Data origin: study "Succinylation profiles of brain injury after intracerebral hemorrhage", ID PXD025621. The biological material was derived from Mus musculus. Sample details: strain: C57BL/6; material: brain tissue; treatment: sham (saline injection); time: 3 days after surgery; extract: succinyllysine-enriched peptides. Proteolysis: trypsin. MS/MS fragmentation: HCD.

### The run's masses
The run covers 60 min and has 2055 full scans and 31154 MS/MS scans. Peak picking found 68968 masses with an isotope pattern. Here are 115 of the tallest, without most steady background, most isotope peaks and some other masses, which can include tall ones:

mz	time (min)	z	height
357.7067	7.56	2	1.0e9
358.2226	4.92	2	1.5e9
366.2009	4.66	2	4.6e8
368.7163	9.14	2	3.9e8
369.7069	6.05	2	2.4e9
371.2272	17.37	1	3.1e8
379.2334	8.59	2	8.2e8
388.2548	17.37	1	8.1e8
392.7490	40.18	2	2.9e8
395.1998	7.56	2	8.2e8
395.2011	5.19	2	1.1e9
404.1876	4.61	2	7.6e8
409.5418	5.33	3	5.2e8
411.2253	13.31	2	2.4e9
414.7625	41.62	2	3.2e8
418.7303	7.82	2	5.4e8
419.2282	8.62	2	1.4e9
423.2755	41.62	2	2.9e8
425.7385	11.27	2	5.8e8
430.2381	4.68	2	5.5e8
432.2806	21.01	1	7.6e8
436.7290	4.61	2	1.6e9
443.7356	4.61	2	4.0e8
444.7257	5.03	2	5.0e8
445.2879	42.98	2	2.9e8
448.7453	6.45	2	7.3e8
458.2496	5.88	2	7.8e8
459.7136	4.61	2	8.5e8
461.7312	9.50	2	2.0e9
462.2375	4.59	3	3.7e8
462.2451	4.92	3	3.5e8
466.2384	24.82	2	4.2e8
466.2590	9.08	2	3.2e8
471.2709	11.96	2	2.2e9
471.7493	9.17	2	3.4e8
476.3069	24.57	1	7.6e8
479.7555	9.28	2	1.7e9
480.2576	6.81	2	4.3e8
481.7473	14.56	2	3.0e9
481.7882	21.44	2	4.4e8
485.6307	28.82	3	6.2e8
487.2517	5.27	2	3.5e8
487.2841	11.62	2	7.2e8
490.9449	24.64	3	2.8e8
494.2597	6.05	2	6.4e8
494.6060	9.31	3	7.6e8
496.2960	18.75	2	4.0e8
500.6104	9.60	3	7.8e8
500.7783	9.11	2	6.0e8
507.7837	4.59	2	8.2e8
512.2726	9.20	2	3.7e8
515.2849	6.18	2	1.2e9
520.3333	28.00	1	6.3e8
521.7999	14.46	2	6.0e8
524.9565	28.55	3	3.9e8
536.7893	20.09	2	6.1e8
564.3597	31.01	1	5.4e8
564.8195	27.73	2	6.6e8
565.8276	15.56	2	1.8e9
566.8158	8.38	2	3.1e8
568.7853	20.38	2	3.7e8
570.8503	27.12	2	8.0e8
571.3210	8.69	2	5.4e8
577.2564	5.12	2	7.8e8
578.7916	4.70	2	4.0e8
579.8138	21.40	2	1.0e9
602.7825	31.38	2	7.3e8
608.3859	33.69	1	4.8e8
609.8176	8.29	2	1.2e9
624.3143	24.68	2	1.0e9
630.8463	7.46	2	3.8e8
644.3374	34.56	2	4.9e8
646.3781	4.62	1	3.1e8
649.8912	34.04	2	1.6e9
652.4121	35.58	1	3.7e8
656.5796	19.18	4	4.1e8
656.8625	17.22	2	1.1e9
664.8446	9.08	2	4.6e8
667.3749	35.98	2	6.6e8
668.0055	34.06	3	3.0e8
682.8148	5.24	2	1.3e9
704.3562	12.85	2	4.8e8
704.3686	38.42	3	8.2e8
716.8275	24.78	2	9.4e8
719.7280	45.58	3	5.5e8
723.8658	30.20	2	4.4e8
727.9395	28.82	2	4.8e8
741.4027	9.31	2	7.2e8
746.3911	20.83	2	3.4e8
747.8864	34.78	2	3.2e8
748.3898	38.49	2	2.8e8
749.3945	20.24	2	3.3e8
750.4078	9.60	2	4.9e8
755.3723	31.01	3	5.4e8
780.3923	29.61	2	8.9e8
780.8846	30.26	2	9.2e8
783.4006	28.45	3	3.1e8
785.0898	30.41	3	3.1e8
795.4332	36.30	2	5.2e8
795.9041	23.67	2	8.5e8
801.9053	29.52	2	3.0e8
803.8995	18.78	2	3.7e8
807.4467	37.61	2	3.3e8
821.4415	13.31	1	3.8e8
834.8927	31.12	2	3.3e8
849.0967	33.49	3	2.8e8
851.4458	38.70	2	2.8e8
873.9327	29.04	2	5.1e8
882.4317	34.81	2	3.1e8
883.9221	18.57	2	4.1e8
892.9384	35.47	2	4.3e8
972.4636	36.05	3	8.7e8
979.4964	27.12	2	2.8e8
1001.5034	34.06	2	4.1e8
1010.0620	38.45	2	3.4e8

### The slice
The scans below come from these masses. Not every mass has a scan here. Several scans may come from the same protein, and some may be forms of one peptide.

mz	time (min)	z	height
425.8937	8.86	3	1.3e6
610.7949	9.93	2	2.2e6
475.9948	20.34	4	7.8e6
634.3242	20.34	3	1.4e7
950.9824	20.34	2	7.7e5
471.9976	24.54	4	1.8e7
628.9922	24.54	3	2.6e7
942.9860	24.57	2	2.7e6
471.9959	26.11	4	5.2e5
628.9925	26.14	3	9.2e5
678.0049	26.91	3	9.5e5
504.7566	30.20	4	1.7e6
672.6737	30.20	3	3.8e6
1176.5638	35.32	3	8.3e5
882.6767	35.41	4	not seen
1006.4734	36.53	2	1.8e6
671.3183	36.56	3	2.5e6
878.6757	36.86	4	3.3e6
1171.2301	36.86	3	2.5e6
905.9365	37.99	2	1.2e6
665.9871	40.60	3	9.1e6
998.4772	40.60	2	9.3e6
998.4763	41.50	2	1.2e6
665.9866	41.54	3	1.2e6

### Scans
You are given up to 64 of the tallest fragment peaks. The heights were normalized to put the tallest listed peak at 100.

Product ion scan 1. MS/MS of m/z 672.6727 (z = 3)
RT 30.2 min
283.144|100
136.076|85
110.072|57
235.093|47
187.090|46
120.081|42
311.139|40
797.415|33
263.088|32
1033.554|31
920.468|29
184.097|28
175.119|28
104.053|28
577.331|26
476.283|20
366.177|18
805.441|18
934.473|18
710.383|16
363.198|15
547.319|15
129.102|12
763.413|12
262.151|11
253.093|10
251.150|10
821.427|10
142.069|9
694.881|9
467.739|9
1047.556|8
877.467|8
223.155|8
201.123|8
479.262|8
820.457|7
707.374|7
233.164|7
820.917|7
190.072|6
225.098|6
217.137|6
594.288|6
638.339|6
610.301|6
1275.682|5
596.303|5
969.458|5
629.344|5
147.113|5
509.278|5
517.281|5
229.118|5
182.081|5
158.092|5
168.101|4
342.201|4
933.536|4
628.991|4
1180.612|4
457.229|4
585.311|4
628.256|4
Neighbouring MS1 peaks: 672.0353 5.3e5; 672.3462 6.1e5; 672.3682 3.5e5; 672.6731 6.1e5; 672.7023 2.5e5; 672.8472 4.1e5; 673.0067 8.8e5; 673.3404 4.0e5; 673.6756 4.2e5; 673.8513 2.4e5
Explained peaks:
175.119  y(1) +R
476.283  y(4) +TSI
547.319  y(5) +A
710.383  y(6) +Y
797.415  y(7) +S
934.473  y(8) +H
467.739  y(8)++
1047.556  y(9) +L
638.339  y(10)++ +K[Succinyl]
694.881  y(11)++ +L
763.413  y(12)++ +H
820.917  y(13)++ +D
877.467  y(14)++ +L
585.311  y(14)+++
628.991  y(15)+++ +M
263.088  b(2) +MM
628.256  b(5) +LDH
969.458  b(7) +LK[Succinyl]
610.301  b(9)++ +LH
158.092  y(1)-NH3
235.093  a(2)
201.123  internal SI
223.155  internal HL-CO
225.098  internal HS
229.118  internal LD
251.150  internal HL
253.093  internal DH
342.201  internal LK[Succinyl]
366.177  internal LDH
479.262  internal HLK[Succinyl]
594.288  internal DHLK[Succinyl]
104.053  M immonium
110.072  H immonium
136.076  Y immonium
Likeliest peptide: MMLDHLK[Succinyl]LHSYATSIR
ID confidence: 0.90
Protein: Isocitrate dehydrogenase [NAD] subunit gamma 1, mitochondrial (Idh3g, P70404)

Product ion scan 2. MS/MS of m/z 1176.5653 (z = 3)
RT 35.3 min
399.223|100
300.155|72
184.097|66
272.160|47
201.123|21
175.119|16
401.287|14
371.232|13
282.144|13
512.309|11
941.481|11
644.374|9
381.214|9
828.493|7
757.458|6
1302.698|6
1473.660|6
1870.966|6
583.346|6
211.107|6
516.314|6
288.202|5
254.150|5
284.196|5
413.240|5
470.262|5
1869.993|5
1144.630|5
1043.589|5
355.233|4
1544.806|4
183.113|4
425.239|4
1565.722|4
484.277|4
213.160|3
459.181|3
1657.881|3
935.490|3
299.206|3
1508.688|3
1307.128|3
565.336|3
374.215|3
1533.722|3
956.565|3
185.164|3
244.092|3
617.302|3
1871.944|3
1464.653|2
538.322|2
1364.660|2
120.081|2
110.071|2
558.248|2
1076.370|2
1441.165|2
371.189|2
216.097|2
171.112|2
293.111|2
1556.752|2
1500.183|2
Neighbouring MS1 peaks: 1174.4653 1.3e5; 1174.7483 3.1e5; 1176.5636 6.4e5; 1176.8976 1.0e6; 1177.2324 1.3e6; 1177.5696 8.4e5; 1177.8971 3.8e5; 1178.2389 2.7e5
Explained peaks:
175.119  y(1) +R
288.202  y(2) +I
401.287  y(3) +I
516.314  y(4) +D
644.374  y(5) +Q
757.458  y(6) +I
828.493  y(7) +A
956.565  y(8) +Q
1043.589  y(9) +S
1144.630  y(10) +T
1302.698  y(12) +GT
1544.806  y(15) +GGQ
1657.881  y(16) +I
935.490  y(18)++ +PD
1508.688  y(28)++
300.155  b(2) +K[Succinyl]A
399.223  b(3) +V
512.309  b(4) +L
583.346  b(5) +A
470.262  y(8)-NH3++
1464.653  y(27)-NH3++
1500.183  y(28)-NH3++
282.144  b(2)-H2O
381.214  b(3)-H2O
565.336  b(5)-H2O
201.123  a(1)
272.160  a(2)
371.232  a(3)
171.112  internal AV
185.164  internal VL-CO
213.160  internal VL
216.097  internal SQ
244.092  internal NE
284.196  internal AVL
355.233  internal AVLA
110.071  H immonium
Likeliest peptide: K[Succinyl]AVLASMDNENM[Oxidation]HTPDIGGQGTTSQAIQDIIR
ID confidence: 0.50
Not ruled out: K[Succinyl]AVLASM[Oxidation]DNENMHTPDIGGQGTTSQAIQDIIR (prob. 0.50)
These differ only in where the modification sits.
Protein: Isocitrate dehydrogenase [NAD] subunit gamma 1, mitochondrial (Idh3g, P70404)

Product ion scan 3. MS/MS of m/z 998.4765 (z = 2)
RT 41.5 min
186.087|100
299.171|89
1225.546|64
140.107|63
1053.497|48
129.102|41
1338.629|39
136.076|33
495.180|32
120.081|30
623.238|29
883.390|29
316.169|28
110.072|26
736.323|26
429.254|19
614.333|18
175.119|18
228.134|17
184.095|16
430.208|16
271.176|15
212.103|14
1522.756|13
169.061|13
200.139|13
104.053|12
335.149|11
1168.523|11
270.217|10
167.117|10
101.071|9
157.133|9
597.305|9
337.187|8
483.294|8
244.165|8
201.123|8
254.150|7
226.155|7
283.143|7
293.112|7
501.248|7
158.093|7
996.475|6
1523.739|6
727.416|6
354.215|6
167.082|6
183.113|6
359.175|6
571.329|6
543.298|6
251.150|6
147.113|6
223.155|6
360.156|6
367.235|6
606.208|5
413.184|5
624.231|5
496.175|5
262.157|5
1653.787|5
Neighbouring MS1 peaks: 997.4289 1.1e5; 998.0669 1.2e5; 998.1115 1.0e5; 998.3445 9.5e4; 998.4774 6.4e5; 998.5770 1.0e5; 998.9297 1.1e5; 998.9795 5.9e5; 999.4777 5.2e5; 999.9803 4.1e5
Explained peaks:
175.119  y(1) +R
335.149  y(2) +C[Carbamidomethyl]
495.180  y(3) +C[Carbamidomethyl]
623.238  y(4) +Q
736.323  y(5) +L
883.390  y(6) +F
996.475  y(7) +L
1053.497  y(8) +G
1168.523  y(9) +D
1225.546  y(10) +G
1338.629  y(11) +L
186.087  b(2) +AN
299.171  b(3) +I
430.208  b(4) +M
606.208  y(4)-NH3
169.061  b(2)-NH3
413.184  b(4)-NH3
158.093  a(2)
271.176  a(3)
200.139  internal NI-CO
228.134  internal NI
359.175  internal NIM
360.156  internal MK[Succinyl]
101.071  Q immonium
104.053  M immonium
120.081  F immonium
Likeliest peptide: ANIMK[Succinyl]LGDGLFLQC[Carbamidomethyl]C[Carbamidomethyl]R
ID confidence: 0.99
Protein: Isocitrate dehydrogenase [NAD] subunit gamma 1, mitochondrial (Idh3g, P70404)

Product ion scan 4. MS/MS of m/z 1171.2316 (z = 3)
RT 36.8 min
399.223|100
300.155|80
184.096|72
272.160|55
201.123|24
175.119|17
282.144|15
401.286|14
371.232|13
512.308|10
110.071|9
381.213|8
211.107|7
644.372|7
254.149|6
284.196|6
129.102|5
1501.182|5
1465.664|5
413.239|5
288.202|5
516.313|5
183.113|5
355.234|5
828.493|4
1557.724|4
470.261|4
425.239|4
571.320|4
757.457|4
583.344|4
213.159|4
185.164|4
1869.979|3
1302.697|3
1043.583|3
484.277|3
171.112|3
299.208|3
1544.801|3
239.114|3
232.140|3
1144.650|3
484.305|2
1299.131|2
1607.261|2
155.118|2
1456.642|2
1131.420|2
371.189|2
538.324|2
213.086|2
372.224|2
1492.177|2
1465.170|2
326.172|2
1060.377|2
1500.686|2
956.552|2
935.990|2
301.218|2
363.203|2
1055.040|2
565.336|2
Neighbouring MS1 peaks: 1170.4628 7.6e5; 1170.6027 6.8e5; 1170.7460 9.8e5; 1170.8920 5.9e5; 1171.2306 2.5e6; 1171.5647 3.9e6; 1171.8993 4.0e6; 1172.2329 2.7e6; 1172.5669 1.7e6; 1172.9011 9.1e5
Explained peaks:
175.119  y(1) +R
288.202  y(2) +I
401.286  y(3) +I
516.313  y(4) +D
644.372  y(5) +Q
757.457  y(6) +I
828.493  y(7) +A
956.552  y(8) +Q
1043.583  y(9) +S
1302.697  y(12) +GTT
1544.801  y(15) +GGQ
1869.979  y(18) +PDI
1465.170  y(27)++
1500.686  y(28)++ +A
300.155  b(2) +K[Succinyl]A
399.223  b(3) +V
512.308  b(4) +L
583.344  b(5) +A
470.261  y(8)-NH3++
1492.177  y(28)-NH3++
282.144  b(2)-H2O
381.213  b(3)-H2O
565.336  b(5)-H2O
201.123  a(1)
272.160  a(2)
371.232  a(3)
171.112  internal AV
185.164  internal VL-CO
213.086  internal PD
213.159  internal VL
239.114  internal HT
284.196  internal AVL
326.172  internal PDI
355.234  internal AVLA
110.071  H immonium
1465.664  y(27)++ iso1
1501.182  y(28)++ iso1
Likeliest peptide: K[Succinyl]AVLASMDNENMHTPDIGGQGTTSQAIQDIIR
ID confidence: 0.99
Protein: Isocitrate dehydrogenase [NAD] subunit gamma 1, mitochondrial (Idh3g, P70404)

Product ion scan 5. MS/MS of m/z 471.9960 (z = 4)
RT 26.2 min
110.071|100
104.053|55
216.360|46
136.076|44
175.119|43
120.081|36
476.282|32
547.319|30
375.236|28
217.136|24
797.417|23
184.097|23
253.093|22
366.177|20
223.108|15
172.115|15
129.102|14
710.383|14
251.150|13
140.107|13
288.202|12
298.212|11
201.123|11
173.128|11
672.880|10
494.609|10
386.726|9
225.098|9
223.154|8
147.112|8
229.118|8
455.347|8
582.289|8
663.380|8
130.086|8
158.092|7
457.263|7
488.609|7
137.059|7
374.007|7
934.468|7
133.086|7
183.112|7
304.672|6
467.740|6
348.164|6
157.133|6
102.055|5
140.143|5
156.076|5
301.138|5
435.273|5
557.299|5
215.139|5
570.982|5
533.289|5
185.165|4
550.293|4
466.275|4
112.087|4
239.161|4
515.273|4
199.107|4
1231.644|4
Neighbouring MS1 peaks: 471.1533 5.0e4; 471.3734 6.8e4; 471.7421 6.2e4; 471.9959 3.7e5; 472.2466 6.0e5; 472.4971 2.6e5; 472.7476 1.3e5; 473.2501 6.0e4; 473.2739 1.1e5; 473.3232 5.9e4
Relative to scan 1, the neutral mass is about 131.04 Da lighter. Recurring here: that scan's y(1), y(4), y(5), y(6), y(7), y(8) and y(8)++.
Explained peaks:
175.119  y(1) +R
288.202  y(2) +I
375.236  y(3) +S
476.282  y(4) +T
547.319  y(5) +A
710.383  y(6) +Y
797.417  y(7) +S
934.468  y(8) +H
467.740  y(8)++
158.092  y(1)-NH3
515.273  y(9)-H2O++
217.136  a(2)
173.128  internal SI-CO
183.112  internal SI-H2O
201.123  internal SI
223.154  internal HL-CO
225.098  internal HS
229.118  internal LD
251.150  internal HL
253.093  internal DH
366.177  internal LDH
104.053  M immonium
110.071  H immonium
112.087  R-NH3 immonium
136.076  Y immonium
Likeliest peptide: MLDHLK[Succinyl]LHSYATSIR
ID confidence: 0.90
Protein: Isocitrate dehydrogenase [NAD] subunit gamma 1, mitochondrial (Idh3g, P70404)

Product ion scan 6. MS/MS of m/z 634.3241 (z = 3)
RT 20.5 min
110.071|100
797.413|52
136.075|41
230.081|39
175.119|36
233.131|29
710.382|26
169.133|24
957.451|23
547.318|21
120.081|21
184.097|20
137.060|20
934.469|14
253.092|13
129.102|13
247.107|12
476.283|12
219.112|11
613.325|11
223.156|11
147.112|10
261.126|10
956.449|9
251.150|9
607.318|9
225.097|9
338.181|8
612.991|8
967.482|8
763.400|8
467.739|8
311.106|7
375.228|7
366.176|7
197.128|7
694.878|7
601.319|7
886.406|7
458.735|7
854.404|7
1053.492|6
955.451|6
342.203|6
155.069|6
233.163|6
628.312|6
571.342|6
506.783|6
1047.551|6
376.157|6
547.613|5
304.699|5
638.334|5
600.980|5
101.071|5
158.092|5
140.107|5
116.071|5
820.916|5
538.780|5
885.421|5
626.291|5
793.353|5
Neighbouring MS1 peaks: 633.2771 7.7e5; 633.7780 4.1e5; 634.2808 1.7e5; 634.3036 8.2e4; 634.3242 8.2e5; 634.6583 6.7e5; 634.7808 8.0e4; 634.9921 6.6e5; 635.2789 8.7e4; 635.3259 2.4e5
Compared with scan 5, this peptide measures about 16.00 Da heavier. The peaks in common include that scan's y(1), y(3), y(4), y(5), y(6), y(7), y(8) and y(8)++.
Explained peaks:
175.119  y(1) +R
375.228  y(3) +SI
476.283  y(4) +T
547.318  y(5) +A
710.382  y(6) +Y
797.413  y(7) +S
934.469  y(8) +H
467.739  y(8)++
1047.551  y(9) +L
638.334  y(10)++ +K[Succinyl]
694.878  y(11)++ +L
763.400  y(12)++ +H
820.916  y(13)++ +D
547.613  y(13)+++
261.126  b(2) +M[Oxidation]L
376.157  b(3) +D
626.291  b(5) +HL
854.404  b(6) +K[Succinyl]
967.482  b(7) +L
158.092  y(1)-NH3
458.735  y(8)-H2O++
197.128  b(2)-CH4SO
233.131  a(2)
612.991  prec-CH4SO+++
628.312  prec-H2O+++
223.156  internal HL-CO
225.097  internal HS
251.150  internal HL
253.092  internal DH
338.181  internal LHS
342.203  internal LK[Succinyl]
366.176  internal LDH
110.071  H immonium
136.075  Y immonium
613.325  prec-CH4SO+++ iso1
Likeliest peptide: M[Oxidation]LDHLK[Succinyl]LHSYATSIR
ID confidence: 0.90
Protein: Isocitrate dehydrogenase [NAD] subunit gamma 1, mitochondrial (Idh3g, P70404)

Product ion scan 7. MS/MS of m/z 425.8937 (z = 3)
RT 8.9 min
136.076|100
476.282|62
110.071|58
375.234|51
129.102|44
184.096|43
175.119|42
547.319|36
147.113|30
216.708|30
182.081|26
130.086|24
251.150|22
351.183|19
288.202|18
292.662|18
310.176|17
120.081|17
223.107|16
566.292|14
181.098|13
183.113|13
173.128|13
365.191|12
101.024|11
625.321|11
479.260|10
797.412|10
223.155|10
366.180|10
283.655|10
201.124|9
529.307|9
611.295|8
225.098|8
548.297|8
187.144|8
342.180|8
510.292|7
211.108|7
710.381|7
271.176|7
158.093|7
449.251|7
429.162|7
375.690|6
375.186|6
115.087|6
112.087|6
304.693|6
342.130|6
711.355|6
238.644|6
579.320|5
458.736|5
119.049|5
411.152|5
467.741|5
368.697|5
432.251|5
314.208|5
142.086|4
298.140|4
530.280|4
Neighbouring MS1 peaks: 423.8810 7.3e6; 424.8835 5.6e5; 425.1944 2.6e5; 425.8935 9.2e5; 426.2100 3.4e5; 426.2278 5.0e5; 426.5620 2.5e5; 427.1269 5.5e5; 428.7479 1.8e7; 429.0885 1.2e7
Relative to scan 5, the neutral mass is about 609.30 Da lighter. Shared peaks include scan 5's y(1), y(2), y(3), y(4), y(5), y(6), y(7) and y(8)++.
Explained peaks:
175.119  y(1) +R
288.202  y(2) +I
375.234  y(3) +S
476.282  y(4) +T
238.644  y(4)++
547.319  y(5) +A
710.381  y(6) +Y
797.412  y(7) +S
467.741  y(8)++ +H
479.260  b(3) +K[Succinyl]LH
566.292  b(4) +S
158.093  y(1)-NH3
271.176  y(2)-NH3
529.307  y(5)-H2O
458.736  y(8)-H2O++
201.124  a(1)
314.208  a(2)
223.155  internal LH-CO
225.098  internal HS
251.150  internal LH
110.071  H immonium
112.087  R-NH3 immonium
136.076  Y immonium
Likeliest peptide: K[Succinyl]LHSYATSIR
ID confidence: 0.90
Protein: Isocitrate dehydrogenase [NAD] subunit gamma 1, mitochondrial (Idh3g, P70404)

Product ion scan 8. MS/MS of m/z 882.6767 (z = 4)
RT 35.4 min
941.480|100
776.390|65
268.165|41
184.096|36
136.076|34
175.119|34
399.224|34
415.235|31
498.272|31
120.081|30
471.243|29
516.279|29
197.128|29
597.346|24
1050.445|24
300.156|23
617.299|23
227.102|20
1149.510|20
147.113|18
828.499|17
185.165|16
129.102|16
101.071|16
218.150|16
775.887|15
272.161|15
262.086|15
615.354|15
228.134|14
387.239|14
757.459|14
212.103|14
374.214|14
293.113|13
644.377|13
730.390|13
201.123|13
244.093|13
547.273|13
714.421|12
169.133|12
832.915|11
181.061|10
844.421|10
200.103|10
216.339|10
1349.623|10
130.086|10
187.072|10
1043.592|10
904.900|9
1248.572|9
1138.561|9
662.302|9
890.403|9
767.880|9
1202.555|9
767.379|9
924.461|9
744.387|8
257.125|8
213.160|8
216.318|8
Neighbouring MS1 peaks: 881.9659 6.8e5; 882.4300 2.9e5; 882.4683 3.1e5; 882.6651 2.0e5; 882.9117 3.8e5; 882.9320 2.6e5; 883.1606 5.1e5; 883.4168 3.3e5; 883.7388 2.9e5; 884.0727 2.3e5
Explained peaks:
175.119  y(1) +R
644.377  y(5)
757.459  y(6) +I
828.499  y(7) +A
1043.592  y(9) +SQ
744.387  y(14)++
300.156  b(2) +K[Succinyl]A
399.224  b(3) +V
201.123  a(1)
272.161  a(2)
101.071  Q immonium
Likeliest peptide: K[Succinyl]AVLASM[Oxidation]DNENMHTPDIGGQGTTSQAIQDIIR
ID confidence: 0.45
Not ruled out: K[Succinyl]AVLASMDNENM[Oxidation]HTPDIGGQGTTSQAIQDIIR (prob. 0.40)
These differ only in where the modification sits.
Protein: Isocitrate dehydrogenase [NAD] subunit gamma 1, mitochondrial (Idh3g, P70404)

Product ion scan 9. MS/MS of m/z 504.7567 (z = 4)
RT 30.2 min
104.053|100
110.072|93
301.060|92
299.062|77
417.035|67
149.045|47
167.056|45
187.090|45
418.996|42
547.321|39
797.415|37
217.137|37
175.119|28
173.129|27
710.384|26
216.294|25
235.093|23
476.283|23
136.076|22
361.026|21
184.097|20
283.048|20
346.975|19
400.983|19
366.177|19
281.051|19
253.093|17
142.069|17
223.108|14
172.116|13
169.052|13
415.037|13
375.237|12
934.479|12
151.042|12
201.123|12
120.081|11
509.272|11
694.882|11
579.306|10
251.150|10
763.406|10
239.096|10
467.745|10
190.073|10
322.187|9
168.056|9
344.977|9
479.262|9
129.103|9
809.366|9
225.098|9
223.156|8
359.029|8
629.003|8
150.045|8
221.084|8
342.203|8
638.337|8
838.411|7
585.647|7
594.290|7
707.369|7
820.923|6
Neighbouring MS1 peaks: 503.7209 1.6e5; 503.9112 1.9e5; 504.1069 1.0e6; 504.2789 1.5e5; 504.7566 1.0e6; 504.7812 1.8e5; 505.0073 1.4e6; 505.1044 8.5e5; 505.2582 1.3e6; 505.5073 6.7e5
Same neutral mass as scan 1, at another charge and at about the same time. The peaks in common include that scan's y(7), y(8), y(8)++, y(10)++, y(11)++, y(12)++, y(13)++ and y(15)+++.
Explained peaks:
175.119  y(1) +R
375.237  y(3) +SI
476.283  y(4) +T
547.321  y(5) +A
710.384  y(6) +Y
797.415  y(7) +S
934.479  y(8) +H
467.745  y(8)++
638.337  y(10)++ +K[Succinyl]L
694.882  y(11)++ +L
763.406  y(12)++ +H
509.272  y(12)+++
820.923  y(13)++ +D
629.003  y(15)+++ +ML
235.093  a(2)
366.177  internal LDH
479.262  internal HLK[Succinyl]
594.290  internal DHLK[Succinyl]
104.053  M immonium
110.072  H immonium
136.076  Y immonium
Likeliest peptide: MMLDHLK[Succinyl]LHSYATSIR
ID confidence: 0.90
Protein: Isocitrate dehydrogenase [NAD] subunit gamma 1, mitochondrial (Idh3g, P70404)

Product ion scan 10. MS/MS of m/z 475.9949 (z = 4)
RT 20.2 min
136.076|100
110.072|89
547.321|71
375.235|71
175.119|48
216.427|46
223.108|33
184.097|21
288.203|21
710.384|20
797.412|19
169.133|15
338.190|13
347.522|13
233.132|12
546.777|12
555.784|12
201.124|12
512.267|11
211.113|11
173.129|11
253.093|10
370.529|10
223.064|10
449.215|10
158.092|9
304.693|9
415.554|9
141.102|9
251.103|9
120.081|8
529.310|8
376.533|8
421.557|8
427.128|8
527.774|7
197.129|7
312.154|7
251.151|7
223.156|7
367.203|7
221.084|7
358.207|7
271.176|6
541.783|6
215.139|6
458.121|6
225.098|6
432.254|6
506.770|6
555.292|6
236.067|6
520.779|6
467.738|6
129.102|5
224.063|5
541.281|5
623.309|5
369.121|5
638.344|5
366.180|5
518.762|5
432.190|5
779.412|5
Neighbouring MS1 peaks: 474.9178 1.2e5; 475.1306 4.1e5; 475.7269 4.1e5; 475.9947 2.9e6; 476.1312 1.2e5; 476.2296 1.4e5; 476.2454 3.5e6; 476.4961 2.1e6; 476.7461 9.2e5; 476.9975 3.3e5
The same neutral mass as scan 6, in a different charge state and at about the same time. Shared peaks include scan 6's y(1), y(3), y(5), y(6), y(7), y(8)++ and y(10)++.
Explained peaks:
175.119  y(1) +R
288.203  y(2) +I
375.235  y(3) +S
547.321  y(5) +AT
710.384  y(6) +Y
797.412  y(7) +S
467.738  y(8)++ +H
638.344  y(10)++ +K[Succinyl]L
158.092  y(1)-NH3
271.176  y(2)-NH3
358.207  y(3)-NH3
529.310  y(5)-H2O
779.412  y(7)-H2O
197.129  b(2)-CH4SO
312.154  b(3)-CH4SO
449.215  b(4)-CH4SO
233.132  a(2)
173.129  internal SI-CO
201.124  internal SI
223.108  internal SY-CO
223.156  internal HL-CO
225.098  internal HS
251.103  internal SY
251.151  internal HL
253.093  internal DH
366.180  internal LDH
110.072  H immonium
136.076  Y immonium
Likeliest peptide: M[Oxidation]LDHLK[Succinyl]LHSYATSIR
ID confidence: 0.90
Protein: Isocitrate dehydrogenase [NAD] subunit gamma 1, mitochondrial (Idh3g, P70404)

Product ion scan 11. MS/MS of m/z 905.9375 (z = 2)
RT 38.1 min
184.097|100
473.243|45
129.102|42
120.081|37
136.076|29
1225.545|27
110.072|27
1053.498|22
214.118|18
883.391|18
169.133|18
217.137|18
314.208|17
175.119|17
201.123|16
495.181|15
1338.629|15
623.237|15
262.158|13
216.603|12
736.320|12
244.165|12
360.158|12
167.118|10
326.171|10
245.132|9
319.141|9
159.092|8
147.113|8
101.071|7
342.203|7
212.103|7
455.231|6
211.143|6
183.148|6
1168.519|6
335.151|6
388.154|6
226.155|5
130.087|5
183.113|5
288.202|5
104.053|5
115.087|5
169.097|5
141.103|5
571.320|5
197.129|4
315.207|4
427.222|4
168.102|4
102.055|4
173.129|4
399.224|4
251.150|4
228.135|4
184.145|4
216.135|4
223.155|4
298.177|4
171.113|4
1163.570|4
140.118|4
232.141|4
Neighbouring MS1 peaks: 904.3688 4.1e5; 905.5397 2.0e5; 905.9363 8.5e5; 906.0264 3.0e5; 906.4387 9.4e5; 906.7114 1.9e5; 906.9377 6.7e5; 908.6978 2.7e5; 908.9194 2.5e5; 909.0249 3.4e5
Relative to scan 3, this peptide measures about 185.08 Da lighter. The peaks in common include scan 3's y(3), y(4), y(5), y(6), y(8), y(9), y(10) and y(11). Shifted by that mass: that scan's b(4) to 245.132 (b(2) here).
Explained peaks:
175.119  y(1) +R
335.151  y(2) +C[Carbamidomethyl]
495.181  y(3) +C[Carbamidomethyl]
623.237  y(4) +Q
736.320  y(5) +L
883.391  y(6) +F
1053.498  y(8) +GL
1168.519  y(9) +D
1225.545  y(10) +G
1338.629  y(11) +L
245.132  b(2) +IM
473.243  b(3) +K[Succinyl]
455.231  b(3)-H2O
217.137  a(2)
399.224  internal K[Succinyl]LG
101.071  Q immonium
104.053  M immonium
120.081  F immonium
Likeliest peptide: IMK[Succinyl]LGDGLFLQC[Carbamidomethyl]C[Carbamidomethyl]R
ID confidence: 0.90
Protein: Isocitrate dehydrogenase [NAD] subunit gamma 1, mitochondrial (Idh3g, P70404)

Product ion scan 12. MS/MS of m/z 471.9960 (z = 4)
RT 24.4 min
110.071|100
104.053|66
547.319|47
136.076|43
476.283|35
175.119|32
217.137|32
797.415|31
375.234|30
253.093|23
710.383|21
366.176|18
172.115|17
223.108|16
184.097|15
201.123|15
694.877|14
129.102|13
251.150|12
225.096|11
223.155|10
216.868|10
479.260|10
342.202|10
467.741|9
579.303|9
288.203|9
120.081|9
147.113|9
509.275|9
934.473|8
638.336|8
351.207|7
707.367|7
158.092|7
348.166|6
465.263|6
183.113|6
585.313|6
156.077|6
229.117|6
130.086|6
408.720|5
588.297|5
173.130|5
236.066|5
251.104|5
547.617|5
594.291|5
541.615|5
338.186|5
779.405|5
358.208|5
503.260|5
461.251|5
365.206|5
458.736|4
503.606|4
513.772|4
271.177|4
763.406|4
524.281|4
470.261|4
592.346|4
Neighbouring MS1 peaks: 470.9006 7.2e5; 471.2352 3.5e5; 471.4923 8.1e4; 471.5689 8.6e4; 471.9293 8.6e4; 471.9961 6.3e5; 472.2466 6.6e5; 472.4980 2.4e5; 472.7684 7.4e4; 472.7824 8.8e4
Same precursor as scan 5, but 2 min earlier. Recurring here: that scan's y(2), y(3), y(4), y(5), y(6), y(7), y(8) and y(8)++.
Explained peaks:
175.119  y(1) +R
288.203  y(2) +I
375.234  y(3) +S
476.283  y(4) +T
547.319  y(5) +A
710.383  y(6) +Y
797.415  y(7) +S
934.473  y(8) +H
467.741  y(8)++
524.281  y(9)++ +L
638.336  y(10)++ +K[Succinyl]
694.877  y(11)++ +L
763.406  y(12)++ +H
509.275  y(12)+++
547.617  y(13)+++ +D
585.313  y(14)+++ +L
588.297  b(9)++
158.092  y(1)-NH3
271.177  y(2)-NH3
358.208  y(3)-NH3
779.405  y(7)-H2O
458.736  y(8)-H2O++
217.137  a(2)
173.130  internal SI-CO
183.113  internal SI-H2O
201.123  internal SI
223.108  internal SY-CO
223.155  internal HL-CO
225.096  internal HS
229.117  internal LD
251.104  internal SY
251.150  internal HL
253.093  internal DH
342.202  internal LK[Succinyl]
366.176  internal LDH
479.260  internal HLK[Succinyl]
592.346  internal HLK[Succinyl]L
594.291  internal DHLK[Succinyl]
104.053  M immonium
110.071  H immonium
136.076  Y immonium
Likeliest peptide: MLDHLK[Succinyl]LHSYATSIR
ID confidence: 0.90
Protein: Isocitrate dehydrogenase [NAD] subunit gamma 1, mitochondrial (Idh3g, P70404)

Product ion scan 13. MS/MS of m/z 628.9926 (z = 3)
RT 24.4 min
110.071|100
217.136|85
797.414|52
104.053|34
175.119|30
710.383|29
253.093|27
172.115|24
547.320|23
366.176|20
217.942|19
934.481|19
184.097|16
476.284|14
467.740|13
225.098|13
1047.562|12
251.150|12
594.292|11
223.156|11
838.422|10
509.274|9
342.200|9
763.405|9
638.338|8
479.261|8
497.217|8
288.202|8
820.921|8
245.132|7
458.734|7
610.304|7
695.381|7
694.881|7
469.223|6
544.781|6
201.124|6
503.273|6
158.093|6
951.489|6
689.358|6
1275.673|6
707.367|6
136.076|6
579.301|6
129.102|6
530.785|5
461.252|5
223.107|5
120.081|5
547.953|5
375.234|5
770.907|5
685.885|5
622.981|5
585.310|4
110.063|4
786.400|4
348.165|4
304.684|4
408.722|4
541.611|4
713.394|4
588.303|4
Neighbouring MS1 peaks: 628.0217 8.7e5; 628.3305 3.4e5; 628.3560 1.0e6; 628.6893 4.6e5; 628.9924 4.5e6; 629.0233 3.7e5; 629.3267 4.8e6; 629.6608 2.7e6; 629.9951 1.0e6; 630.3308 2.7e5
Same neutral mass as scan 5, at another charge, but 2 min earlier. Shared peaks include scan 5's y(2), y(3), y(4), y(5), y(6), y(7), y(8) and y(8)++.
Explained peaks:
175.119  y(1) +R
288.202  y(2) +I
375.234  y(3) +S
476.284  y(4) +T
547.320  y(5) +A
710.383  y(6) +Y
797.414  y(7) +S
934.481  y(8) +H
467.740  y(8)++
1047.562  y(9) +L
1275.673  y(10) +K[Succinyl]
638.338  y(10)++
694.881  y(11)++ +L
763.405  y(12)++ +H
509.274  y(12)+++
820.921  y(13)++ +D
585.310  y(14)+++ +L
245.132  b(2) +ML
497.217  b(4) +DH
610.304  b(5) +L
838.422  b(6) +K[Succinyl]
951.489  b(7) +L
544.781  b(8)++ +H
588.303  b(9)++ +S
158.093  y(1)-NH3
458.734  y(8)-H2O++
217.136  a(2)
469.223  a(4)
622.981  prec-H2O+++
201.124  internal SI
223.156  internal HL-CO
225.098  internal HS
251.150  internal HL
253.093  internal DH
342.200  internal LK[Succinyl]
366.176  internal LDH
479.261  internal HLK[Succinyl]
594.292  internal DHLK[Succinyl]
104.053  M immonium
110.071  H immonium
136.076  Y immonium
695.381  y(11)++ iso1
Likeliest peptide: MLDHLK[Succinyl]LHSYATSIR
ID confidence: 0.90
Protein: Isocitrate dehydrogenase [NAD] subunit gamma 1, mitochondrial (Idh3g, P70404)

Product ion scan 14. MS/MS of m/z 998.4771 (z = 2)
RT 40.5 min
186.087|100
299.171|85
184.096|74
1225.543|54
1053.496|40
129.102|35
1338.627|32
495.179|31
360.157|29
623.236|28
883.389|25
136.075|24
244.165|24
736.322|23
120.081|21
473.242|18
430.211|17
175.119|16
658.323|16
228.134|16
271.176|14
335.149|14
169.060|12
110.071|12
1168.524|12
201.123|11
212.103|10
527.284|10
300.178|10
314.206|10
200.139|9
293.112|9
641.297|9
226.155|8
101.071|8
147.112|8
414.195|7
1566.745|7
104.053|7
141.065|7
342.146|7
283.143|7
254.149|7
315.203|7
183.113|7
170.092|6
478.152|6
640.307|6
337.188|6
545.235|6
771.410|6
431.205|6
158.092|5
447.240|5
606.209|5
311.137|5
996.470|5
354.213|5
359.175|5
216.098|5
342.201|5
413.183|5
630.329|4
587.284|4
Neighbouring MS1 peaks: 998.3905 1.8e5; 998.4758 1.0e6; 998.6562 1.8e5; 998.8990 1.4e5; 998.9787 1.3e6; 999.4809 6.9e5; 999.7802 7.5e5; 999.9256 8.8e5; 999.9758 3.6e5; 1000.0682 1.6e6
The same precursor as scan 3. The peaks in common include that scan's y(4), y(5), y(6), y(7), y(8), y(9), y(10) and y(11).
Explained peaks:
175.119  y(1) +R
335.149  y(2) +C[Carbamidomethyl]
495.179  y(3) +C[Carbamidomethyl]
623.236  y(4) +Q
736.322  y(5) +L
883.389  y(6) +F
996.470  y(7) +L
1053.496  y(8) +G
1168.524  y(9) +D
1225.543  y(10) +G
1338.627  y(11) +L
1566.745  y(12) +K[Succinyl]
186.087  b(2) +AN
299.171  b(3) +I
430.211  b(4) +M
658.323  b(5) +K[Succinyl]
771.410  b(6) +L
478.152  y(3)-NH3
606.209  y(4)-NH3
169.060  b(2)-NH3
413.183  b(4)-NH3
640.307  b(5)-H2O
641.297  b(5)-NH3
158.092  a(2)
271.176  a(3)
630.329  a(5)
200.139  internal NI-CO
228.134  internal NI
314.206  internal K[Succinyl]L-CO
342.201  internal K[Succinyl]L
359.175  internal NIM
360.157  internal MK[Succinyl]
473.242  internal IMK[Succinyl]
587.284  internal NIMK[Succinyl]
101.071  Q immonium
104.053  M immonium
120.081  F immonium
Likeliest peptide: ANIMK[Succinyl]LGDGLFLQC[Carbamidomethyl]C[Carbamidomethyl]R
ID confidence: 0.99
Protein: Isocitrate dehydrogenase [NAD] subunit gamma 1, mitochondrial (Idh3g, P70404)

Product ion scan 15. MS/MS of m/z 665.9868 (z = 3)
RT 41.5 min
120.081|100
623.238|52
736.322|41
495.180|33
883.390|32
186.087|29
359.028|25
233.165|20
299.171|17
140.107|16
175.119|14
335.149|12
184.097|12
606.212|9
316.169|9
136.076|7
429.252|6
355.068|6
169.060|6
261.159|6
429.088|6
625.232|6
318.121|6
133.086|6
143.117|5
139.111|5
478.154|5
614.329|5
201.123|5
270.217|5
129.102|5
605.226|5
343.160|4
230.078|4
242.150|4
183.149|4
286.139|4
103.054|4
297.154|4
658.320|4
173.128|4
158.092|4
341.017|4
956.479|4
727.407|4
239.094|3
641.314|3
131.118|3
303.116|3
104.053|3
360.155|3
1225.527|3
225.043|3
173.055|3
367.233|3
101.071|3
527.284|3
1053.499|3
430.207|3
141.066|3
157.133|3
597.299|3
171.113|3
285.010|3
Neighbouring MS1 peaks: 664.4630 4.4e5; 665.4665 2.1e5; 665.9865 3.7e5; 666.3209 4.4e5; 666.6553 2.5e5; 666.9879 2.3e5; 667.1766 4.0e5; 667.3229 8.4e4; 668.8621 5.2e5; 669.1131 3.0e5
Same neutral mass as scan 3, at another charge and at about the same time. Shared peaks include that scan's b(4), y(1), y(2), y(3), y(4), y(5), y(6) and y(8).
Explained peaks:
175.119  y(1) +R
335.149  y(2) +C[Carbamidomethyl]
495.180  y(3) +C[Carbamidomethyl]
623.238  y(4) +Q
736.322  y(5) +L
883.390  y(6) +F
1053.499  y(8) +GL
186.087  b(2) +AN
299.171  b(3) +I
430.207  b(4) +M
658.320  b(5) +K[Succinyl]
318.121  y(2)-NH3
478.154  y(3)-NH3
605.226  y(4)-H2O
606.212  y(4)-NH3
360.155  y(5)-NH3++
169.060  b(2)-NH3
158.092  a(2)
143.117  internal LG-CO
171.113  internal LG
173.055  internal GD
230.078  internal GDG
233.165  internal LF-CO
242.150  internal LQ
261.159  internal LF
286.139  internal LGD
343.160  internal LGDG
101.071  Q immonium
104.053  M immonium
120.081  F immonium
Likeliest peptide: ANIMK[Succinyl]LGDGLFLQC[Carbamidomethyl]C[Carbamidomethyl]R
ID confidence: 0.99
Protein: Isocitrate dehydrogenase [NAD] subunit gamma 1, mitochondrial (Idh3g, P70404)

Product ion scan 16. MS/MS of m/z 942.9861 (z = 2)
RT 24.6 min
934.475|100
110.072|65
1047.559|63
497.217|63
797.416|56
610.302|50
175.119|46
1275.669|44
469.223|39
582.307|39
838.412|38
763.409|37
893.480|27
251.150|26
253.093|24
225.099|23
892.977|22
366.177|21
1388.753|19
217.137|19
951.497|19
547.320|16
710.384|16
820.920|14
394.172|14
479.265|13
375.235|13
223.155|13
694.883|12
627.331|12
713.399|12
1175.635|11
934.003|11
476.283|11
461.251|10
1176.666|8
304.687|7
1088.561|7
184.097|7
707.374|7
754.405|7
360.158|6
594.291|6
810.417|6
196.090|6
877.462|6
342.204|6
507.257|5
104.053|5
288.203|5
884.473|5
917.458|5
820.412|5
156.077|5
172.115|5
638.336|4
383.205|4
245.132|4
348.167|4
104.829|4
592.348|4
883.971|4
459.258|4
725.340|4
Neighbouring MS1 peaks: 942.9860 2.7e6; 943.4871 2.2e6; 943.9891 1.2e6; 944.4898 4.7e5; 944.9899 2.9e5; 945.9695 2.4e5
Same neutral mass as scan 13, in a different charge state and at about the same time. Shared peaks include scan 13's y(7), y(8), y(9), y(10), y(10)++, y(11)++, y(12)++ and y(13)++.
Explained peaks:
175.119  y(1) +R
288.203  y(2) +I
375.235  y(3) +S
476.283  y(4) +T
547.320  y(5) +A
710.384  y(6) +Y
797.416  y(7) +S
934.475  y(8) +H
1047.559  y(9) +L
1275.669  y(10) +K[Succinyl]
638.336  y(10)++
1388.753  y(11) +L
694.883  y(11)++
763.409  y(12)++ +H
820.920  y(13)++ +D
877.462  y(14)++ +L
245.132  b(2) +ML
360.158  b(3) +D
497.217  b(4) +H
610.302  b(5) +L
838.412  b(6) +K[Succinyl]
951.497  b(7) +L
1088.561  b(8) +H
459.258  y(4)-NH3
754.405  y(12)-H2O++
217.137  a(2)
469.223  a(4)
582.307  a(5)
810.417  a(6)
223.155  internal HL-CO
225.099  internal HS
251.150  internal HL
253.093  internal DH
342.204  internal LK[Succinyl]
366.177  internal LDH
592.348  internal HLK[Succinyl]L
594.291  internal DHLK[Succinyl]
104.053  M immonium
110.072  H immonium
Likeliest peptide: MLDHLK[Succinyl]LHSYATSIR
ID confidence: 0.90
Protein: Isocitrate dehydrogenase [NAD] subunit gamma 1, mitochondrial (Idh3g, P70404)

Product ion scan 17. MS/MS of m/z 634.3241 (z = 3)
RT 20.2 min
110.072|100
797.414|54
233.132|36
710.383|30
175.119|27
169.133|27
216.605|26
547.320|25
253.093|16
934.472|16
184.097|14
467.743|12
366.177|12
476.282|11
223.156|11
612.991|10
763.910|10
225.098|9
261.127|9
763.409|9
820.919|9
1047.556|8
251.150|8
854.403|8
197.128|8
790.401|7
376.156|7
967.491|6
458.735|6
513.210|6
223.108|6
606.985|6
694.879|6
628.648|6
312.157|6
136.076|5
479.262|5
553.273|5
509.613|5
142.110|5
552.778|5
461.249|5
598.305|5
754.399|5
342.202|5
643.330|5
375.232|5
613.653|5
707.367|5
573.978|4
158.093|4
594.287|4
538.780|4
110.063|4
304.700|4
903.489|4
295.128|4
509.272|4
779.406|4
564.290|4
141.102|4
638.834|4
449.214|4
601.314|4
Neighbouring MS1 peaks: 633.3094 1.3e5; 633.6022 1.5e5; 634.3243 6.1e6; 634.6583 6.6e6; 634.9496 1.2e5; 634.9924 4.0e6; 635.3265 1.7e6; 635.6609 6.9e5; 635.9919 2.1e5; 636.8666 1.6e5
The same precursor as scan 6 and at about the same time. Shared peaks include scan 6's y(6), y(7), y(8), y(8)++, y(9), y(11)++, y(12)++ and y(13)++.
Explained peaks:
175.119  y(1) +R
375.232  y(3) +SI
476.282  y(4) +T
547.320  y(5) +A
710.383  y(6) +Y
797.414  y(7) +S
934.472  y(8) +H
467.743  y(8)++
1047.556  y(9) +L
694.879  y(11)++ +LK[Succinyl]
763.409  y(12)++ +H
509.272  y(12)+++
820.919  y(13)++ +D
261.127  b(2) +M[Oxidation]L
376.156  b(3) +D
513.210  b(4) +H
854.403  b(6) +LK[Succinyl]
967.491  b(7) +L
552.778  b(8)++ +H
158.093  y(1)-NH3
779.406  y(7)-H2O
458.735  y(8)-H2O++
754.399  y(12)-H2O++
197.128  b(2)-CH4SO
312.157  b(3)-CH4SO
449.214  b(4)-CH4SO
903.489  b(7)-CH4SO
233.132  a(2)
612.991  prec-CH4SO+++
628.648  prec-NH3+++
223.156  internal HL-CO
225.098  internal HS
251.150  internal HL
253.093  internal DH
342.202  internal LK[Succinyl]
366.177  internal LDH
479.262  internal HLK[Succinyl]
594.287  internal DHLK[Succinyl]
110.072  H immonium
136.076  Y immonium
763.910  y(12)++ iso1
Likeliest peptide: M[Oxidation]LDHLK[Succinyl]LHSYATSIR
ID confidence: 0.90
Protein: Isocitrate dehydrogenase [NAD] subunit gamma 1, mitochondrial (Idh3g, P70404)

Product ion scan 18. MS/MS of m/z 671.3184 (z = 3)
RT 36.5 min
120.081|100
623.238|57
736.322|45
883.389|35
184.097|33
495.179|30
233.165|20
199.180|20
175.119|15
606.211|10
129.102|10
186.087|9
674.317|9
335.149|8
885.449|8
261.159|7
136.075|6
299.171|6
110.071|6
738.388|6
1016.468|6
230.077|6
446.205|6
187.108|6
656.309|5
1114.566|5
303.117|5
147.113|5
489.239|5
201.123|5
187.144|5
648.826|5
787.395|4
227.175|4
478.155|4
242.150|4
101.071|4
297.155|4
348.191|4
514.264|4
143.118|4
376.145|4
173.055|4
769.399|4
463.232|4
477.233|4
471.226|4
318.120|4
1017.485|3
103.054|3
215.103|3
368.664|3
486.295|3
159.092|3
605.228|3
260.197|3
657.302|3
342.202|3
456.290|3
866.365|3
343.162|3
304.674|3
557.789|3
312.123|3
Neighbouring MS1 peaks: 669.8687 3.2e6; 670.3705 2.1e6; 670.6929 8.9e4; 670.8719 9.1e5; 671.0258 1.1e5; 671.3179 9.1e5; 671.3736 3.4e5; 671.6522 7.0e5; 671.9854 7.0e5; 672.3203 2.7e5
Against scan 14, the neutral mass is about 15.99 Da heavier. Shared peaks include scan 14's b(2), b(3), y(1), y(2), y(3), y(4), y(5) and y(6). Shifted by that mass: scan 14's b(4) to 446.205, b(5) to 674.317, b(6) to 787.395.
Explained peaks:
175.119  y(1) +R
335.149  y(2) +C[Carbamidomethyl]
495.179  y(3) +C[Carbamidomethyl]
623.238  y(4) +Q
312.123  y(4)++
736.322  y(5) +L
368.664  y(5)++
883.389  y(6) +F
186.087  b(2) +AN
299.171  b(3) +I
446.205  b(4) +M[Oxidation]
674.317  b(5) +K[Succinyl]
787.395  b(6) +L
1016.468  b(9) +GDG
318.120  y(2)-NH3
478.155  y(3)-NH3
605.228  y(4)-H2O
606.211  y(4)-NH3
866.365  y(6)-NH3
656.309  b(5)-H2O
471.226  b(8)-H2O++
173.055  internal GD
230.077  internal GDG
233.165  internal LF-CO
242.150  internal LQ
261.159  internal LF
342.202  internal K[Succinyl]L
343.162  internal LGDG
489.239  internal IM[Oxidation]K[Succinyl]
101.071  Q immonium
120.081  F immonium
Likeliest peptide: ANIM[Oxidation]K[Succinyl]LGDGLFLQC[Carbamidomethyl]C[Carbamidomethyl]R
ID confidence: 0.99
Protein: Isocitrate dehydrogenase [NAD] subunit gamma 1, mitochondrial (Idh3g, P70404)

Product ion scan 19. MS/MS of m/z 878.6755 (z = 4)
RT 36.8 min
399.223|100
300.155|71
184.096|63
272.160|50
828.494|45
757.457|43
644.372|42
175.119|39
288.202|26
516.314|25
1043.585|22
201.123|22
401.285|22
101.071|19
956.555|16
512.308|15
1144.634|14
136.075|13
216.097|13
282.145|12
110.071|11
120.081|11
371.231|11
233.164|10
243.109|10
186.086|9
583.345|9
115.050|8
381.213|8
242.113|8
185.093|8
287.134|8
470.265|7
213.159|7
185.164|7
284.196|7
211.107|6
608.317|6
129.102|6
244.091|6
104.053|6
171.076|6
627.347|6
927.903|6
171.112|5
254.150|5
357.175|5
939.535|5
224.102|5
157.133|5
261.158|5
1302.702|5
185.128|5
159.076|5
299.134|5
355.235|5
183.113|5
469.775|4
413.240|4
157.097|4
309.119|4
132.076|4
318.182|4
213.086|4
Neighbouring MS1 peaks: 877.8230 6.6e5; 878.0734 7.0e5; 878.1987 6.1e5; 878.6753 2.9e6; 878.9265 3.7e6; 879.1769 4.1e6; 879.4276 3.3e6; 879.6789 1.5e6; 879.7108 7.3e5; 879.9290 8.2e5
The same neutral mass as scan 4, in a different charge state and at about the same time. Shared peaks include that scan's y(3), y(4), y(5), y(6), y(7), y(8), y(9) and y(12).
Explained peaks:
175.119  y(1) +R
288.202  y(2) +I
401.285  y(3) +I
516.314  y(4) +D
644.372  y(5) +Q
757.457  y(6) +I
828.494  y(7) +A
956.555  y(8) +Q
1043.585  y(9) +S
1144.634  y(10) +T
1302.702  y(12) +GT
300.155  b(2) +K[Succinyl]A
399.223  b(3) +V
512.308  b(4) +L
583.345  b(5) +A
927.903  b(16)++
627.347  y(5)-NH3
469.775  y(8)-H2O++
470.265  y(8)-NH3++
282.145  b(2)-H2O
381.213  b(3)-H2O
201.123  a(1)
272.160  a(2)
371.231  a(3)
115.050  internal GG
157.133  internal LA-CO
159.076  internal AS
171.112  internal AV
185.093  internal PD-CO
185.128  internal LA
185.164  internal VL-CO
186.086  internal GQ
213.086  internal PD
213.159  internal VL
216.097  internal SQ
243.109  internal GGQ
244.091  internal NE
284.196  internal AVL
287.134  internal QGT
355.235  internal AVLA
357.175  internal IQD
101.071  Q immonium
104.053  M immonium
110.071  H immonium
Likeliest peptide: K[Succinyl]AVLASMDNENMHTPDIGGQGTTSQAIQDIIR
ID confidence: 0.99
Protein: Isocitrate dehydrogenase [NAD] subunit gamma 1, mitochondrial (Idh3g, P70404)

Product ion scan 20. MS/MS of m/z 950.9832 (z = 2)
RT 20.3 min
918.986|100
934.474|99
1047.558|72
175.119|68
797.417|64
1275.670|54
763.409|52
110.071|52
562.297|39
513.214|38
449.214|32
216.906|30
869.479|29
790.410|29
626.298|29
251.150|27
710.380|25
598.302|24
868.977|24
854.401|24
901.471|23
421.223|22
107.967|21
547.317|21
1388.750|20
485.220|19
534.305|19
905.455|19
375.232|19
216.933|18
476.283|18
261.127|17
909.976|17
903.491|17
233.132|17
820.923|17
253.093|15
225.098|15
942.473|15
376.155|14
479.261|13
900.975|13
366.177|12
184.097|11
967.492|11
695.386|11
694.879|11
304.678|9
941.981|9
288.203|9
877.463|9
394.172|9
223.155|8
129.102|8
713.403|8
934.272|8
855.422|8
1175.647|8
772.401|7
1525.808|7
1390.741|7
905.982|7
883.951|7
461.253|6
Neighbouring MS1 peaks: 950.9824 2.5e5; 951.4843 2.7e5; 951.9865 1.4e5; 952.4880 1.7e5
The same neutral mass as scan 10, in a different charge state and at about the same time. Recurring here: that scan's y(1), y(2), y(3), y(5), y(6) and y(7).
Explained peaks:
175.119  y(1) +R
288.203  y(2) +I
375.232  y(3) +S
476.283  y(4) +T
547.317  y(5) +A
710.380  y(6) +Y
797.417  y(7) +S
934.474  y(8) +H
1047.558  y(9) +L
1275.670  y(10) +K[Succinyl]
1388.750  y(11) +L
694.879  y(11)++
1525.808  y(12) +H
763.409  y(12)++
820.923  y(13)++ +D
877.463  y(14)++ +L
261.127  b(2) +M[Oxidation]L
376.155  b(3) +D
513.214  b(4) +H
626.298  b(5) +L
854.401  b(6) +K[Succinyl]
967.492  b(7) +L
449.214  b(4)-CH4SO
562.297  b(5)-CH4SO
790.410  b(6)-CH4SO
903.491  b(7)-CH4SO
855.422  b(14)-NH3++
233.132  a(2)
485.220  a(4)
598.302  a(5)
918.986  prec-CH4SO++
941.981  prec-H2O++
942.473  prec-NH3++
223.155  internal HL-CO
225.098  internal HS
251.150  internal HL
253.093  internal DH
366.177  internal LDH
479.261  internal HLK[Succinyl]
110.071  H immonium
695.386  y(11)++ iso1
Likeliest peptide: M[Oxidation]LDHLK[Succinyl]LHSYATSIR
ID confidence: 0.90
Protein: Isocitrate dehydrogenase [NAD] subunit gamma 1, mitochondrial (Idh3g, P70404)

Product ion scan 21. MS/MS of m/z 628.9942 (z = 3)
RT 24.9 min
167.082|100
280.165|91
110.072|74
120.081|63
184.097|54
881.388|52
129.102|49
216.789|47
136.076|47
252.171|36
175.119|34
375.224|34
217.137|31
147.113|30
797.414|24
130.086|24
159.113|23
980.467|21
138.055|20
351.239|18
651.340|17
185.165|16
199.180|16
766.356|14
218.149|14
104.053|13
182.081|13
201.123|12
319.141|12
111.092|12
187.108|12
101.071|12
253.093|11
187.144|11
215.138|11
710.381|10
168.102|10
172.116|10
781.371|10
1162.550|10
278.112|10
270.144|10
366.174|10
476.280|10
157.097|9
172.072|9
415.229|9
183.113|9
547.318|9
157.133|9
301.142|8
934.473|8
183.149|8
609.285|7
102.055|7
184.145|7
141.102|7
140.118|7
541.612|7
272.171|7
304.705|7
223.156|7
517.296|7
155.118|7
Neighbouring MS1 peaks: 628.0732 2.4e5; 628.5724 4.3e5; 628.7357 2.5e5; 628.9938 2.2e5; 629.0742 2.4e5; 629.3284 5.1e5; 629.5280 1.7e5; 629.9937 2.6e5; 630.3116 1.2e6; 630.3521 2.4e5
Explained peaks:
175.119  y(1) +R
476.280  y(4) +TSI
547.318  y(5) +A
710.381  y(6) +Y
797.414  y(7) +S
934.473  y(8) +H
217.137  a(2)
104.053  M immonium
110.072  H immonium
136.076  Y immonium
Likeliest peptide: MLDHLK[Succinyl]LHSYATSIR
ID confidence: 0.40
Protein: Isocitrate dehydrogenase [NAD] subunit gamma 1, mitochondrial (Idh3g, P70404), if the peptide is right

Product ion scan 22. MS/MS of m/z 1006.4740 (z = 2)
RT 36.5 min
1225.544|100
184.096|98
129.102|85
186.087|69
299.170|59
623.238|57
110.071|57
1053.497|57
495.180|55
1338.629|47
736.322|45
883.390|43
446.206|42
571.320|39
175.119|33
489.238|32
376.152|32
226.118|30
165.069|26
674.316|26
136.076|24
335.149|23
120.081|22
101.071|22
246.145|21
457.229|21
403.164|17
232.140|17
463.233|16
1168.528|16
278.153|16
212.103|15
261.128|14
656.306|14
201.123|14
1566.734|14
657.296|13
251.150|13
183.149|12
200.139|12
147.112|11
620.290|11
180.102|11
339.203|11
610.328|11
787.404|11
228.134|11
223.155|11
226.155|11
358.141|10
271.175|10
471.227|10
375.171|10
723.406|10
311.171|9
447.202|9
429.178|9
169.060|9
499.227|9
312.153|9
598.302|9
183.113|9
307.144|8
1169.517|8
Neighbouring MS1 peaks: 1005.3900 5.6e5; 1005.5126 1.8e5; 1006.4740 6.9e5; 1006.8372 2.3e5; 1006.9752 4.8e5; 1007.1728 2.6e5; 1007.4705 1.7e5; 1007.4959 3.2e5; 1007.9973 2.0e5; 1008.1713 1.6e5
The same neutral mass as scan 18, at another charge and at about the same time. Recurring here: that scan's b(5), b(6), y(1), y(2), y(3), y(4), y(5) and y(6).
Explained peaks:
175.119  y(1) +R
335.149  y(2) +C[Carbamidomethyl]
495.180  y(3) +C[Carbamidomethyl]
623.238  y(4) +Q
736.322  y(5) +L
883.390  y(6) +F
1053.497  y(8) +GL
1168.528  y(9) +D
1225.544  y(10) +G
1338.629  y(11) +L
1566.734  y(12) +K[Succinyl]
186.087  b(2) +AN
299.170  b(3) +I
446.206  b(4) +M[Oxidation]
674.316  b(5) +K[Succinyl]
787.404  b(6) +L
169.060  b(2)-NH3
429.178  b(4)-NH3
656.306  b(5)-H2O
657.296  b(5)-NH3
723.406  b(6)-CH4SO
471.227  b(8)-H2O++
271.175  a(3)
200.139  internal NI-CO
228.134  internal NI
261.128  internal IM[Oxidation]
375.171  internal NIM[Oxidation]
376.152  internal M[Oxidation]K[Succinyl]
489.238  internal IM[Oxidation]K[Succinyl]
101.071  Q immonium
120.081  F immonium
Likeliest peptide: ANIM[Oxidation]K[Succinyl]LGDGLFLQC[Carbamidomethyl]C[Carbamidomethyl]R
ID confidence: 0.99
Protein: Isocitrate dehydrogenase [NAD] subunit gamma 1, mitochondrial (Idh3g, P70404)

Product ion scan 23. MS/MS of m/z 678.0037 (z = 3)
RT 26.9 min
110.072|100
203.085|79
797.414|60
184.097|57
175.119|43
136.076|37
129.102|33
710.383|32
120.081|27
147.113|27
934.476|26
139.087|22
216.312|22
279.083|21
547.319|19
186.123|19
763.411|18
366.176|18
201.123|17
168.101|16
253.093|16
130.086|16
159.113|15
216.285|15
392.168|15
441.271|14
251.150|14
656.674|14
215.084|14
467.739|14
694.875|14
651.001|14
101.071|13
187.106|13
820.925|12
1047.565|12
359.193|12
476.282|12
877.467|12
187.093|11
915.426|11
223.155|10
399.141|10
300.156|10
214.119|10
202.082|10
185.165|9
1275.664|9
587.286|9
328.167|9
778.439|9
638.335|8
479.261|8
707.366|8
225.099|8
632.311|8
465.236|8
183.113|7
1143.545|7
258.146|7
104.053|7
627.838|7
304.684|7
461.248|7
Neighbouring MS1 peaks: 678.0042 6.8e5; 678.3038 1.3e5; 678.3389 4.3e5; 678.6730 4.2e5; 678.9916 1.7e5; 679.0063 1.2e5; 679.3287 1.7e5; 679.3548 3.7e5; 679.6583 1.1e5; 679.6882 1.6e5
Explained peaks:
175.119  y(1) +R
476.282  y(4) +TSI
547.319  y(5) +A
710.383  y(6) +Y
797.414  y(7) +S
934.476  y(8) +H
467.739  y(8)++
1047.565  y(9) +L
1275.664  y(10) +K[Succinyl]
638.335  y(10)++
694.875  y(11)++ +L
763.411  y(12)++ +H
820.925  y(13)++ +D
877.467  y(14)++ +L
279.083  b(2) +MM[Oxidation]
392.168  b(3) +L
215.084  b(2)-CH4SO
328.167  b(3)-CH4SO
656.674  prec-CH4SO+++
183.113  internal SI-H2O
201.123  internal SI
223.155  internal HL-CO
225.099  internal HS
251.150  internal HL
253.093  internal DH
366.176  internal LDH
479.261  internal HLK[Succinyl]
104.053  M immonium
110.072  H immonium
136.076  Y immonium
Likeliest peptide: MM[Oxidation]LDHLK[Succinyl]LHSYATSIR
ID confidence: 0.45
Not ruled out: M[Oxidation]MLDHLK[Succinyl]LHSYATSIR (prob. 0.45)
These differ only in where the modification sits.
Protein: Isocitrate dehydrogenase [NAD] subunit gamma 1, mitochondrial (Idh3g, P70404)

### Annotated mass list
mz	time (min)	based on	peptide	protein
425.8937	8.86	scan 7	K[Succinyl]LHSYATSIR	Idh3g
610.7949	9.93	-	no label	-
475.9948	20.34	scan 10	M[Oxidation]LDHLK[Succinyl]LHSYATSIR	Idh3g
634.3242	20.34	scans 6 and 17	M[Oxidation]LDHLK[Succinyl]LHSYATSIR	Idh3g
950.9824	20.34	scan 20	M[Oxidation]LDHLK[Succinyl]LHSYATSIR	Idh3g
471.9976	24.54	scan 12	MLDHLK[Succinyl]LHSYATSIR	Idh3g
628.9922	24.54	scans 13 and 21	MLDHLK[Succinyl]LHSYATSIR	Idh3g
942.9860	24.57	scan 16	MLDHLK[Succinyl]LHSYATSIR	Idh3g
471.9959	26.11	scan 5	MLDHLK[Succinyl]LHSYATSIR	Idh3g
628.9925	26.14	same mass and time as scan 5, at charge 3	MLDHLK[Succinyl]LHSYATSIR	Idh3g
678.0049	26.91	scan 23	MM[Oxidation]LDHLK[Succinyl]LHSYATSIR (site uncertain)	Idh3g
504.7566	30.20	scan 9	MMLDHLK[Succinyl]LHSYATSIR	Idh3g
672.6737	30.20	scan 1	MMLDHLK[Succinyl]LHSYATSIR	Idh3g
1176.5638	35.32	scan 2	K[Succinyl]AVLASMDNENM[Oxidation]HTPDIGGQGTTSQAIQDIIR (site uncertain)	Idh3g
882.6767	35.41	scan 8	K[Succinyl]AVLASM[Oxidation]DNENMHTPDIGGQGTTSQAIQDIIR (site uncertain)	Idh3g
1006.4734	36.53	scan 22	ANIM[Oxidation]K[Succinyl]LGDGLFLQC[Carbamidomethyl]C[Carbamidomethyl]R	Idh3g
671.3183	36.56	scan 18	ANIM[Oxidation]K[Succinyl]LGDGLFLQC[Carbamidomethyl]C[Carbamidomethyl]R	Idh3g
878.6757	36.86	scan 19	K[Succinyl]AVLASMDNENMHTPDIGGQGTTSQAIQDIIR	Idh3g
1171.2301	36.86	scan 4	K[Succinyl]AVLASMDNENMHTPDIGGQGTTSQAIQDIIR	Idh3g
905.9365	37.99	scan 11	IMK[Succinyl]LGDGLFLQC[Carbamidomethyl]C[Carbamidomethyl]R	Idh3g
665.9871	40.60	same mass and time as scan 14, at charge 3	ANIMK[Succinyl]LGDGLFLQC[Carbamidomethyl]C[Carbamidomethyl]R	Idh3g
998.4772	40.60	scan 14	ANIMK[Succinyl]LGDGLFLQC[Carbamidomethyl]C[Carbamidomethyl]R	Idh3g
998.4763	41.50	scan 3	ANIMK[Succinyl]LGDGLFLQC[Carbamidomethyl]C[Carbamidomethyl]R	Idh3g
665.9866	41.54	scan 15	ANIMK[Succinyl]LGDGLFLQC[Carbamidomethyl]C[Carbamidomethyl]R	Idh3g

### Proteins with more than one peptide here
- Scans 1, 2, 3, 4, 5, 6, 7, 8, 9, 10, 11, 12, 13, 14, 15, 16, 17, 18, 19, 20, 22 and 23: 6 peptides of Isocitrate dehydrogenase [NAD] subunit gamma 1, mitochondrial (Idh3g, P70404). These scans cover residues 222-237 and 334-381 of its 393 residues. Scan 21 may belong here too.